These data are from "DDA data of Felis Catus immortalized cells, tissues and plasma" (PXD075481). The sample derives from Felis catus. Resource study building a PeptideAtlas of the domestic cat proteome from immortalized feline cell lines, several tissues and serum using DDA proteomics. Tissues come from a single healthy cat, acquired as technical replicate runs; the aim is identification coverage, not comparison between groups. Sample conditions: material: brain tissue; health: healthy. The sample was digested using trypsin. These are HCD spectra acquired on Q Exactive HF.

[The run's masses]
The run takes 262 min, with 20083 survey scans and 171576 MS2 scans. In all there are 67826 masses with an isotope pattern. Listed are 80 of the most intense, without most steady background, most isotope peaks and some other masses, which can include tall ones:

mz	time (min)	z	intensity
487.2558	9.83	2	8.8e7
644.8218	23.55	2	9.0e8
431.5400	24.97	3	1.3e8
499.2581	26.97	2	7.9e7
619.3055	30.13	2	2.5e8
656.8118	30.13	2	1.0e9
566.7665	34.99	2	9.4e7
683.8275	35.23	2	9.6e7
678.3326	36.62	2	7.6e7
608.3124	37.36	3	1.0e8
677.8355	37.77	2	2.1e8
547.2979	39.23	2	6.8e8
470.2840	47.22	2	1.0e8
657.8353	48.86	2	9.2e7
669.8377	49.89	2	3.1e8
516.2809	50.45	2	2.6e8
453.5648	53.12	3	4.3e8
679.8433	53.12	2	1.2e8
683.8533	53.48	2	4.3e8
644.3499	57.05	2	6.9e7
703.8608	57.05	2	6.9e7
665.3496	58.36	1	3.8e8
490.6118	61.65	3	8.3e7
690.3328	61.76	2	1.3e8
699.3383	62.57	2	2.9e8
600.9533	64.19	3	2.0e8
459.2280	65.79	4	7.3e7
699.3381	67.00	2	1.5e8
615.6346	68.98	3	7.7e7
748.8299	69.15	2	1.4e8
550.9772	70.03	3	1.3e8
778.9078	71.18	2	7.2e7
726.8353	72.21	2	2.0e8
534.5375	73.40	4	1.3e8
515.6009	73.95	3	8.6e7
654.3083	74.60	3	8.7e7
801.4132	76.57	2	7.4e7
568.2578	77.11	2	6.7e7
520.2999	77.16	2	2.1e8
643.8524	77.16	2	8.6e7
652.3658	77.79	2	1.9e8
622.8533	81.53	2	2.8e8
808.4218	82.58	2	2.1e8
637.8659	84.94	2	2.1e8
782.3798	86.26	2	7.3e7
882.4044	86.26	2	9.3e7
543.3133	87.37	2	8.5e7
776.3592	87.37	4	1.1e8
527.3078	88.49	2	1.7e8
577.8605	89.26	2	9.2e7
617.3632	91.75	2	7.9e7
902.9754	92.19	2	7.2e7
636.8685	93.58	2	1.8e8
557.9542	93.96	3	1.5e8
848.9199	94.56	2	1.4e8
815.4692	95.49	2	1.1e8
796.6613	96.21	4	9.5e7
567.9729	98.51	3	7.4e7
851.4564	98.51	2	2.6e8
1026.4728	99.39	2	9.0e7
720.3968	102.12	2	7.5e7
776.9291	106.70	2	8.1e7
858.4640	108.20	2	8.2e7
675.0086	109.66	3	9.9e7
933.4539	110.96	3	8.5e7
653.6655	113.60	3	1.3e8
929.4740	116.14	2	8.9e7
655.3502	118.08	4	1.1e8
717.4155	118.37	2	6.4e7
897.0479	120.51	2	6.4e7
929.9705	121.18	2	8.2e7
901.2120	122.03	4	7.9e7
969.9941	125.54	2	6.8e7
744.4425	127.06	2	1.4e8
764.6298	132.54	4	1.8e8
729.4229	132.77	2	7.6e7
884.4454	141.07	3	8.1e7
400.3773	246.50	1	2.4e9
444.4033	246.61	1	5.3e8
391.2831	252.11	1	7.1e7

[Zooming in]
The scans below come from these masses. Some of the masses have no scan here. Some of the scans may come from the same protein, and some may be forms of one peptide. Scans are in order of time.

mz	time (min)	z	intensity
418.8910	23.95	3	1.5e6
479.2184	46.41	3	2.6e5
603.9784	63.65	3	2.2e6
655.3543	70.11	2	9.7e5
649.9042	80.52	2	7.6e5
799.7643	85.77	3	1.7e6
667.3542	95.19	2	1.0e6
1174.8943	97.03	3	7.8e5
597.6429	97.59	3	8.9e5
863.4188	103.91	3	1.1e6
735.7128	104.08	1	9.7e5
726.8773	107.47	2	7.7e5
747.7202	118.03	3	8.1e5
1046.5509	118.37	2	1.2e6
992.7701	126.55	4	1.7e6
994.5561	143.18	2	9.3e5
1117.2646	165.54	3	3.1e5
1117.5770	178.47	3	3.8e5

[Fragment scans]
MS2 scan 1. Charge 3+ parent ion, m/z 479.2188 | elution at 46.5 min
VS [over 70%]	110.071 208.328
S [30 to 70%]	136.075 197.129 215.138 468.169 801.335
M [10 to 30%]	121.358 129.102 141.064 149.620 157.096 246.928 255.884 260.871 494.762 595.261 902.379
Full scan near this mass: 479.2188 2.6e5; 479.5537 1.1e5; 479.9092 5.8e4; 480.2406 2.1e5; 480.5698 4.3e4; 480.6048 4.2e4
Fragment assignments: 110.07 = immonium H, 468.17 = y4, 136.08 = immonium Y, 215.14 = a2, 801.34 = y7, 902.38 = y8
Top candidate: ELPGHTGYLSCCR
Estimated probability: 85%
Protein: G protein subunit beta 2 (GNB2, A0ABI7WBD1)

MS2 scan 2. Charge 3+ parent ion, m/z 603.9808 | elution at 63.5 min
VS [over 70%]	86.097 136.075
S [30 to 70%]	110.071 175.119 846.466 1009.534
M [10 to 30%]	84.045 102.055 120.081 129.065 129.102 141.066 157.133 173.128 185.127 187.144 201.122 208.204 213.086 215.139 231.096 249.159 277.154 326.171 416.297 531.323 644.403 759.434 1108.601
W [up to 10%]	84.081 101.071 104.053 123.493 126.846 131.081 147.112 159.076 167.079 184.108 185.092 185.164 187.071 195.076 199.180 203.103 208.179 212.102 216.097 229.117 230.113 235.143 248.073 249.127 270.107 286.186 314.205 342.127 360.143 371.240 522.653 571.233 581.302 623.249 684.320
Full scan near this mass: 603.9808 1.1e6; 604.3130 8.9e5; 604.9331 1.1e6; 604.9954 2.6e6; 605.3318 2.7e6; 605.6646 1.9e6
Fragment assignments: 86.10 = immonium L/I, 136.08 = immonium Y, 175.12 = y1, 846.47 = y7, 1009.53 = y8, 416.30 = y3, 187.14 = int(TI-CO), 644.40 = y5, 1108.60 = y9, 531.32 = y4, 215.14 = int(TI), 231.10 = int(TE), 102.06 = immonium E, 213.09 = int(TE-H2O), 201.12 = int(DI-CO), 759.43 = y6, 84.05 = immonium E-H2O, 141.07 = int(GT-H2O), 129.07 = b2, 230.11 = b3, 159.08 = int(GT), 101.07 = a2, 84.08 = immonium K-NH3, 212.10 = b3-H2O, 684.32 = b7-H2O, 203.10 = int(TE-CO), 229.12 = int(DI), 571.23 = b6-H2O, 286.19 = y2-NH3, 314.21 = int(TIV), 131.08 = int(GT-CO)
Top candidate: AGTEETIVYSDIDLKR
Estimated probability: 99%
Protein: Omega-amidase NIT2 (NIT2, A0ABI7X8I0)

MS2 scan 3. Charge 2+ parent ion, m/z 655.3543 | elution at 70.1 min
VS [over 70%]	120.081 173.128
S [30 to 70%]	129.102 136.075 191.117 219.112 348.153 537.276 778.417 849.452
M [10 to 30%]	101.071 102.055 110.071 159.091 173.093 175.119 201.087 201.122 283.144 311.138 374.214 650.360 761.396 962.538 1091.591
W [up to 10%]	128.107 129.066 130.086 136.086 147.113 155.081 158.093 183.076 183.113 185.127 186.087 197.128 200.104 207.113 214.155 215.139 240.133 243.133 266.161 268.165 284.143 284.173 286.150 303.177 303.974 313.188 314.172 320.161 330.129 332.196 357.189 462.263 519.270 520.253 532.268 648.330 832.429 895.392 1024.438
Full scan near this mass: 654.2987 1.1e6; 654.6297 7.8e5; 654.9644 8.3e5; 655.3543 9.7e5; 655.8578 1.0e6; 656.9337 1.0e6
Fragment assignments: 120.08 = immonium F, 219.11 = b2, 849.45 = y7, 191.12 = a2, 136.08 = immonium Y, 537.28 = y4, 348.15 = b3, 778.42 = y6, 962.54 = y8, 175.12 = y1, 650.36 = y5, 201.09 = int(AE), 101.07 = immonium Q, 1091.59 = y9, 374.21 = y3, 173.09 = int(AE-CO), 761.40 = y6-NH3, 102.06 = immonium E, 314.17 = int(AEL), 313.19 = int(LAQ), 200.10 = int(AQ), 286.15 = y2-NH3, 215.14 = int(EL-CO), 243.13 = int(EL), 320.16 = a3, 303.18 = y2, 158.09 = y1-NH3, 183.08 = int(AE-H2O), 357.19 = y3-NH3, 520.25 = y4-NH3, 185.13 = int(LA), 832.43 = y7-NH3
Top candidate: FAELAQIYAQR
Estimated probability: 99%
Protein: Omega-amidase NIT2 (NIT2, A0ABI7X8I0)

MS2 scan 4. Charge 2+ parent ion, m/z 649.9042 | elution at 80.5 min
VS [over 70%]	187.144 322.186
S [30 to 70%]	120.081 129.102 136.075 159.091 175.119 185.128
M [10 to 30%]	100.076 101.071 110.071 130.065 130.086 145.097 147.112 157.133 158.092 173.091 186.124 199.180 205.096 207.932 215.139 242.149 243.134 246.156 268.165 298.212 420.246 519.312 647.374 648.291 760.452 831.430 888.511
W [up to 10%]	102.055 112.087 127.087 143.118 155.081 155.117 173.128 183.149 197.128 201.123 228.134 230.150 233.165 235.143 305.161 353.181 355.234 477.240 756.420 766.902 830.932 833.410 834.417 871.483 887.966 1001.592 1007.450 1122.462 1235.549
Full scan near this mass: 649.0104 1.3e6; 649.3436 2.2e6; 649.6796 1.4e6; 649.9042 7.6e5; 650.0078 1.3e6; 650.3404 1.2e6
Fragment assignments: 185.13 = b2, 129.10 = y1-H2O, 298.21 = b3, 157.13 = a2, 101.07 = immonium Q, 888.51 = y8, 760.45 = y7, 147.11 = y1, 420.25 = y4, 130.09 = y1-NH3, 519.31 = y5, 647.37 = y6, 871.48 = y8-NH3, 1001.59 = y9
Top candidate: LALIQLQVSSVK
Estimated probability: 99%
Protein: Omega-amidase NIT2 (NIT2, A0ABI7X8I0)

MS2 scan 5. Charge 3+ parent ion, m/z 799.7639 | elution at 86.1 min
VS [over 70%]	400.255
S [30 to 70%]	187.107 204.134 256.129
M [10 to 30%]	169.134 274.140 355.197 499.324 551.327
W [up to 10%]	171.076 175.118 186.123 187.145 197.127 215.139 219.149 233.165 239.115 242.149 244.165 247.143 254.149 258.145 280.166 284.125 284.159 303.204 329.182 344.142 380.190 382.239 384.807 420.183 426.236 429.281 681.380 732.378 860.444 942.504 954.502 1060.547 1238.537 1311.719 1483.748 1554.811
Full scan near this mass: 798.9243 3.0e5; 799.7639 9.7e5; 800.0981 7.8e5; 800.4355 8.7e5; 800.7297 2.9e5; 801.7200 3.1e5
Fragment assignments: 400.26 = y4, 187.11 = b2, 256.13 = b3-H2O, 204.13 = y2, 355.20 = b4-H2O, 274.14 = b3, 169.13 = int(VP-CO), 499.32 = y5, 258.15 = int(SVA), 197.13 = int(VP), 254.15 = int(PVG), 186.12 = y2-H2O, 1311.72 = y12, 303.20 = y3, 329.18 = int(SVAA), 215.14 = int(TL), 187.15 = int(TL-CO), 242.15 = int(VAA), 426.24 = b5-H2O
Top candidate: SVSVAAGQTATLHC(+57.02)TLTSLVPVGK
Estimated probability: 90%
Protein: Ig-like domain-containing protein (SIRPA, A0ABI8ALJ4)

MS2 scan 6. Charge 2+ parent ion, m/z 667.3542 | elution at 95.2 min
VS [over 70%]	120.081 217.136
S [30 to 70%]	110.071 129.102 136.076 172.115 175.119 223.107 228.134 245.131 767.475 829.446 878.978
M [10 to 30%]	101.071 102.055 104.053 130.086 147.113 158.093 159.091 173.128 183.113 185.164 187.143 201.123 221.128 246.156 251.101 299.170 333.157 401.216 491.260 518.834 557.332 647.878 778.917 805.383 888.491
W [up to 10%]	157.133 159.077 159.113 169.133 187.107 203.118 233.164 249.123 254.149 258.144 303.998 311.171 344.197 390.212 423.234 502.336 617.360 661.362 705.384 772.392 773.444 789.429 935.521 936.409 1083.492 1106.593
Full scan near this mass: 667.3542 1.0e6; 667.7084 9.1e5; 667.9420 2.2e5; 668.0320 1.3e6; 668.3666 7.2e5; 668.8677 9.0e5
Fragment assignments: 120.08 = immonium F, 228.13 = b2, 129.10 = y1-H2O, 299.17 = b3, 147.11 = y1, 491.26 = y4, 159.09 = immonium W, 130.09 = y1-NH3, 888.49 = y8, 101.07 = immonium Q, 333.16 = int(NAF), 789.43 = y7, 661.36 = y6, 390.21 = y3, 258.14 = int(VTG), 1106.59 = y10, 772.39 = y7-NH3
Top candidate: INAFVQAVTGWK
Estimated probability: 90%
Protein: Angiotensinogen (AGT, A0ABI7XUA2)

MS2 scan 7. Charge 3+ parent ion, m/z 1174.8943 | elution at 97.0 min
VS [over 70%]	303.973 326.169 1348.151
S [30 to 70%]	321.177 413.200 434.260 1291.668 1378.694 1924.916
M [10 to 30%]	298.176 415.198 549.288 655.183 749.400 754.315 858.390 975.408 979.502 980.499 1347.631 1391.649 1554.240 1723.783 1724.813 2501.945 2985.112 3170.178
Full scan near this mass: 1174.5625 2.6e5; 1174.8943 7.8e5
Fragment assignments: no ion series assigned
Top candidate: unknown

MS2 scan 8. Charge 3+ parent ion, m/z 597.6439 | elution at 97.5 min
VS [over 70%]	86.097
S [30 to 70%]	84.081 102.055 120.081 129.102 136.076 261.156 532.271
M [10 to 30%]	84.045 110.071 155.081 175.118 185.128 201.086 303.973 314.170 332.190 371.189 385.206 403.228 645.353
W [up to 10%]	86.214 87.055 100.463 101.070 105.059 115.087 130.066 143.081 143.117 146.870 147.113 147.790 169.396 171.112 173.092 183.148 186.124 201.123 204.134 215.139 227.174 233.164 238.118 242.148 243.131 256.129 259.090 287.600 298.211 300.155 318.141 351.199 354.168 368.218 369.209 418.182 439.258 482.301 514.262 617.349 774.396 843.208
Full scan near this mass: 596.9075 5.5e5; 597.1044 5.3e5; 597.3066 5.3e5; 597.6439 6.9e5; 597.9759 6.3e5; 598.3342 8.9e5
Fragment assignments: 86.10 = immonium L/I, 136.08 = immonium Y, 129.10 = y1-H2O, 261.16 = y3, 532.27 = y6, 102.06 = immonium E, 84.08 = immonium K-NH3, 332.19 = y4, 84.05 = immonium E-H2O, 403.23 = y5, 645.35 = b6, 314.17 = int(IEA), 385.21 = int(IEAA), 514.26 = y6-H2O, 204.13 = y2, 369.21 = b4, 147.11 = y1, 256.13 = int(PGT), 774.40 = y8, 186.12 = y2-H2O, 482.30 = b5, 238.12 = int(PGT-H2O), 351.20 = b4-H2O, 183.15 = a2
Top candidate: LPGTIYTAAEEIEAAGGK
Estimated probability: 99%
Protein: Hydroxysteroid dehydrogenase-like protein 2 (HSDL2, A0ABI7WWQ2)

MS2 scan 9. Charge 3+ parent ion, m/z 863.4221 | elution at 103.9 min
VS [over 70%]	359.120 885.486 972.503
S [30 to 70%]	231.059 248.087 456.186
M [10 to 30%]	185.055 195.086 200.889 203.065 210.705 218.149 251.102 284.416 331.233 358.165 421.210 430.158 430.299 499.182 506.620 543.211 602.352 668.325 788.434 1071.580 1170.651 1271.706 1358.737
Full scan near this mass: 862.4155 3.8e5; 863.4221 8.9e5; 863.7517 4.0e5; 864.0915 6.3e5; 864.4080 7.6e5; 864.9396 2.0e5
Fragment assignments: 885.49 = y8, 972.50 = y9, 359.12 = b3, 231.06 = b2, 456.19 = int(PWGD), 1071.58 = y10, 430.30 = y4, 218.15 = y2, 331.23 = y3, 788.43 = y7, 602.35 = y6, 203.07 = a2, 1358.74 = y13, 251.10 = int(SY), 1170.65 = y11, 499.18 = b5-H2O, 195.09 = int(GH), 430.16 = b4, 1271.71 = y12, 421.21 = int(ASYV)
Top candidate: DDQASYVAWGHSTVVSPWGDVLAK
Estimated probability: 99%
Protein: Omega-amidase NIT2 (NIT2, A0ABI7X8I0)

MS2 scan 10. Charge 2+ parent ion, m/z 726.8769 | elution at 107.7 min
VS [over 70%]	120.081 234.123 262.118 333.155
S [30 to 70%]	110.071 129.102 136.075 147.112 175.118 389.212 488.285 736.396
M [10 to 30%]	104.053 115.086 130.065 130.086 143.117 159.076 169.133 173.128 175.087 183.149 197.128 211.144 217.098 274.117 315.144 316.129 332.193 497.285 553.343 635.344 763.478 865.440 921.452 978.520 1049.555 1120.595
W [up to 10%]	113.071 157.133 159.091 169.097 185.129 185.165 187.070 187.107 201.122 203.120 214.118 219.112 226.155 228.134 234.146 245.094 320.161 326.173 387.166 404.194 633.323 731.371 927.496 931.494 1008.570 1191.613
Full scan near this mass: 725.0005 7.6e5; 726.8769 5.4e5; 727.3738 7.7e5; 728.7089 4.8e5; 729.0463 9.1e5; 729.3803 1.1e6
Fragment assignments: 120.08 = immonium F, 262.12 = b2, 234.12 = a2, 333.16 = b3, 389.21 = y4, 129.10 = y1-H2O, 736.40 = y7, 488.29 = y5, 147.11 = y1, 865.44 = y8, 1120.60 = y11, 635.34 = y6, 1049.56 = y10, 316.13 = b3-NH3, 978.52 = y9, 332.19 = y3, 130.09 = y1-NH3, 315.14 = b3-H2O, 245.09 = b2-NH3, 404.19 = b4, 185.13 = int(AL), 219.11 = int(FA), 387.17 = b4-NH3, 214.12 = int(AAA), 157.13 = int(AL-CO)
Top candidate: NFAAALETFVGGQK
Estimated probability: 99%
Protein: SGT1 homolog, MIS12 kinetochore complex assembly cochaperone (SUGT1, A0ABI7YR46)

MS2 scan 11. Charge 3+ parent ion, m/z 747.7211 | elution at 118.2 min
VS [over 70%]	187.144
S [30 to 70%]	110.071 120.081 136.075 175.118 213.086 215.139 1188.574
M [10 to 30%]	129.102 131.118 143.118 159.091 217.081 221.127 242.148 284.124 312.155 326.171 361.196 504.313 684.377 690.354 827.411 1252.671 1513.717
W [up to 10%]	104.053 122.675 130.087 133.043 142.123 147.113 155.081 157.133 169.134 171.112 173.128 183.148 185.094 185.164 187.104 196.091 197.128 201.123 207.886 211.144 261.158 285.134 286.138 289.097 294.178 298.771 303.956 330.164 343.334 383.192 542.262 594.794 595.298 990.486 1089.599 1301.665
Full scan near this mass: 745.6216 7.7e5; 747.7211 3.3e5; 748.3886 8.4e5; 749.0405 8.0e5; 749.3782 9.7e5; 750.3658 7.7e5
Fragment assignments: 187.14 = a2, 136.08 = immonium Y, 215.14 = b2, 1188.57 = y9, 110.07 = immonium H, 213.09 = int(PD), 175.12 = y1, 217.08 = int(SE), 326.17 = int(PDL), 361.20 = y2, 312.16 = int(LSE-H2O), 827.41 = y6, 284.12 = int(APD), 1513.72 = y12, 159.09 = immonium W, 690.35 = y5, 330.16 = int(LSE), 183.15 = int(LP-CO), 201.12 = int(LS), 990.49 = y7, 1301.67 = y10, 211.14 = int(LP), 197.13 = b2-H2O, 595.30 = y9++ iso1, 173.13 = int(LS-CO), 594.79 = y9++
Top candidate: TILSELAPDLPTYHSLEWR
Estimated probability: 99%
Protein: COMM domain containing 2 (COMMD2, A0ABI7Y8C0)

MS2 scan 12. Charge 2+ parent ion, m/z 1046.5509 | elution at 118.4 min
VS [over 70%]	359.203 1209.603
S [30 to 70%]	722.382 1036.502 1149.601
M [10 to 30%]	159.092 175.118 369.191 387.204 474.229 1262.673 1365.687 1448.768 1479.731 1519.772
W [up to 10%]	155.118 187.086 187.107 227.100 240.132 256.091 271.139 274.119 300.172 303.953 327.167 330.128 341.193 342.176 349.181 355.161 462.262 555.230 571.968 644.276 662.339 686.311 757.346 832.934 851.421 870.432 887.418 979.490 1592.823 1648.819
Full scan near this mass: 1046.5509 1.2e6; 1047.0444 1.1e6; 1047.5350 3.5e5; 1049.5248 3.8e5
Fragment assignments: 359.20 = y3, 1209.60 = y11, 159.09 = immonium W, 369.19 = b3-H2O, 474.23 = y4, 1365.69 = y13, 1479.73 = y14, 175.12 = y1, 387.20 = b3, 1592.82 = y15, 274.12 = int(SW), 686.31 = y6, 757.35 = y7, 870.43 = y8, 300.17 = int(WL), 341.19 = y3-H2O, 342.18 = y3-NH3, 271.14 = int(NGV)
Top candidate: ISWLLNGVPIEIAPDDPSR
Estimated probability: 99%
Protein: Neuronal cell adhesion molecule (NRCAM, A0ABI7X4R3)
Probable co-eluting peptide: DASVAEAWLLGQEPYLSSR (2+, m/z 1046.53): 349.18 = y3, 722.38 = y6, 851.42 = y7, 1036.50 = y9, 1262.67 = y11, 1648.82 = y14

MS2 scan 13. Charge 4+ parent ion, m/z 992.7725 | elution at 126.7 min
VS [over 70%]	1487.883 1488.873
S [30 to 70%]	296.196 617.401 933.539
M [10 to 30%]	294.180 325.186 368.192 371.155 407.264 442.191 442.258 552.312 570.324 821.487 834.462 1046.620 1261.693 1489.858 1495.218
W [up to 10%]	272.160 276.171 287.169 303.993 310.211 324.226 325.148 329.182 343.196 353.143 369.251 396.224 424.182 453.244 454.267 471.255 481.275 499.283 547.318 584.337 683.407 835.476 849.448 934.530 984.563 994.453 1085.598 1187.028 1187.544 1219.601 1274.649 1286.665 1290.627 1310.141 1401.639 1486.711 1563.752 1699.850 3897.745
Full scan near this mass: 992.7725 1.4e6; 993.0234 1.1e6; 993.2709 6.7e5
Fragment assignments: 296.20 = int(VPV), 617.40 = y5, 294.18 = y2, 1495.22 = y27++, 371.16 = int(PGTD), 325.19 = int(AGVP), 442.19 = int(PGTDA), 407.26 = y3, 821.49 = y7, 329.18 = int(ISAG), 272.16 = int(AIS), 1274.65 = y22++, 1085.60 = y9, 324.23 = int(PII), 1286.67 = y11, 1699.85 = y14, 1486.71 = y27-NH3++, 984.56 = y8, 369.25 = b4, 584.34 = b7, 343.20 = int(AISA), 1310.14 = y23++, 683.41 = b8, 276.17 = y2-H2O
Top candidate: AIAISAGVPVVPGTDAPITSLHEAHEFSNTYGFPIIFK picked at isotope +1
Estimated probability: 90%
Protein: pyruvate carboxylase (PC, A0ABI8ASF2)

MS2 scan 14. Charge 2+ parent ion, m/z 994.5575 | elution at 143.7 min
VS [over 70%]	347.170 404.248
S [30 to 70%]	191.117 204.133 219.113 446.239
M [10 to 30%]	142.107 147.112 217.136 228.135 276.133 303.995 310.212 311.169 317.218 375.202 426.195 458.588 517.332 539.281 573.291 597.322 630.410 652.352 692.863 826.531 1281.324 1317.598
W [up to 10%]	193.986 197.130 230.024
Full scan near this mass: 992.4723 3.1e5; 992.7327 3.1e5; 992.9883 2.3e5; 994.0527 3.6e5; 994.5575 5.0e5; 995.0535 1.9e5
Fragment assignments: no ion series assigned
Top candidate: unknown
Some peaks fit a peptide that may have been co-isolated: AFQVLMELDNPVLISLGK (2+, m/z 994.04): 147.11 = y1, 204.13 = y2, 219.11 = b2, 317.22 = y3, 347.17 = b3, 404.25 = y4, 446.24 = b4, 517.33 = y5

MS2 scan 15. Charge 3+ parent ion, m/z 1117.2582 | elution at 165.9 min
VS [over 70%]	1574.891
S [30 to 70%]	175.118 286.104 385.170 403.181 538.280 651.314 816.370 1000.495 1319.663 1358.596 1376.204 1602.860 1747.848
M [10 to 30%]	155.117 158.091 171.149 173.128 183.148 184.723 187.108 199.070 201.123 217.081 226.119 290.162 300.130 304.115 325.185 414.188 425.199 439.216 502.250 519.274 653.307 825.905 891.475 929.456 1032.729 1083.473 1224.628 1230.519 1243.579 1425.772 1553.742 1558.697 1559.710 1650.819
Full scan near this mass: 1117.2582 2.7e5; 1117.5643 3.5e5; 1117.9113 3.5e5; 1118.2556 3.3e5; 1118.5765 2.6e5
Fragment assignments: 1319.66 = b12, 1747.85 = y14, 651.31 = y5, 1376.20 = y23++, 175.12 = y1, 1602.86 = b15, 825.91 = y13++, 1553.74 = y12, 1650.82 = y13, 1230.52 = y9, 1083.47 = y8, 300.13 = b3, 1425.77 = y24++, 414.19 = int(PC(+57.02)R), 519.27 = y4-H2O, 158.09 = y1-NH3
Top candidate: NGQSLVLPC(+57.02)RPPLGLPPPIIFWMDNSFQR
Estimated probability: 90%
Protein: Neuronal cell adhesion molecule (NRCAM, A0ABI7X4R3)

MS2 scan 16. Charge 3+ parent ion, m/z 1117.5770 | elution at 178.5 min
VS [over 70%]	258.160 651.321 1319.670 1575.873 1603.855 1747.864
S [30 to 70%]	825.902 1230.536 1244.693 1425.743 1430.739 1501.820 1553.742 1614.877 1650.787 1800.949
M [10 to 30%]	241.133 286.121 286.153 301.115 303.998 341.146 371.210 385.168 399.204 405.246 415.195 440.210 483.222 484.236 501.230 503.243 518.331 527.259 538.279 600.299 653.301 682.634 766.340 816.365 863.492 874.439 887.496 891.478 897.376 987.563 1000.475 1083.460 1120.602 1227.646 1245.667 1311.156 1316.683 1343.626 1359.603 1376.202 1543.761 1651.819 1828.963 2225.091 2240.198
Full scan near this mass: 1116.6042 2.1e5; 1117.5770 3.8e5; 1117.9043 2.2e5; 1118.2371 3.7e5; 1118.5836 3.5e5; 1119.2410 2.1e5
Compared with scan 15, the neutral mass is about 0.96 Da heavier. Recurring here: scan 15's y8, y9, y12, y13, y13++, y14, y23++ and y24++.
Fragment assignments: 1603.86 = b15, 1319.67 = y22++, 651.32 = y5, 1747.86 = y14, 1553.74 = y12, 1230.54 = y9, 1650.79 = y13, 825.90 = y13++, 1425.74 = y24++, 286.15 = y2-NH3, 1343.63 = y10, 301.12 = b3, 1083.46 = y8, 766.34 = y6, 874.44 = y14++, 1376.20 = y23++, 501.23 = b5, 483.22 = b5-H2O, 1311.16 = y22-NH3++, 405.25 = int(LPPP), 518.33 = int(PPPII), 897.38 = y7, 600.30 = b6
Top candidate: N(+0.98)GQSLVLPC(+57.02)RPPLGLPPPIIFWMDNSFQR
Estimated probability: 70%
Other candidates: NGQ(+0.98)SLVLPC(+57.02)RPPLGLPPPIIFWMDNSFQR 10%
The doubt is over which residue is modified.
Protein: Neuronal cell adhesion molecule (NRCAM, A0ABI7X4R3)

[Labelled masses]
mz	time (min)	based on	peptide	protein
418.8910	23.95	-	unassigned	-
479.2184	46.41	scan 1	ELPGHTGYLSCCR	GNB2
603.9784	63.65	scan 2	AGTEETIVYSDIDLKR	NIT2
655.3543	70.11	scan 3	FAELAQIYAQR	NIT2
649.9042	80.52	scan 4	LALIQLQVSSVK	NIT2
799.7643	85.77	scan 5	SVSVAAGQTATLHC(+57.02)TLTSLVPVGK	SIRPA
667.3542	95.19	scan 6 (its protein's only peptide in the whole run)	INAFVQAVTGWK	AGT (rests on one peptide)
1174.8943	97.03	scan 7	unassigned	-
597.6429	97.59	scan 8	LPGTIYTAAEEIEAAGGK	HSDL2
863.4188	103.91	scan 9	DDQASYVAWGHSTVVSPWGDVLAK	NIT2
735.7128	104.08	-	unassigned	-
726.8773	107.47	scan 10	NFAAALETFVGGQK	SUGT1
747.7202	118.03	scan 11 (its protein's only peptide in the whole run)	TILSELAPDLPTYHSLEWR	COMMD2 (rests on one peptide)
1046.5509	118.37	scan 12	ISWLLNGVPIEIAPDDPSR	NRCAM
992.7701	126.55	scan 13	AIAISAGVPVVPGTDAPITSLHEAHEFSNTYGFPIIFK picked at isotope +1	pyruvate carboxylase (A0ABI8ASF2)
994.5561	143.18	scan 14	unassigned	-
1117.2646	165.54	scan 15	NGQSLVLPC(+57.02)RPPLGLPPPIIFWMDNSFQR	NRCAM
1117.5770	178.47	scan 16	N(+0.98)GQSLVLPC(+57.02)RPPLGLPPPIIFWMDNSFQR (site uncertain)	NRCAM

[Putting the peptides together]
- Scans 2, 3, 4 and 9: 4 peptides of Omega-amidase NIT2 (NIT2, A0ABI7X8I0). These scans cover residues 4-15, 156-166 and 209-248 of its 274 residues.
- Scans 12, 15 and 16: 2 peptides of Neuronal cell adhesion molecule (NRCAM, A0ABI7X4R3). These scans cover residues 159-187 and 392-410 of its 1216 residues.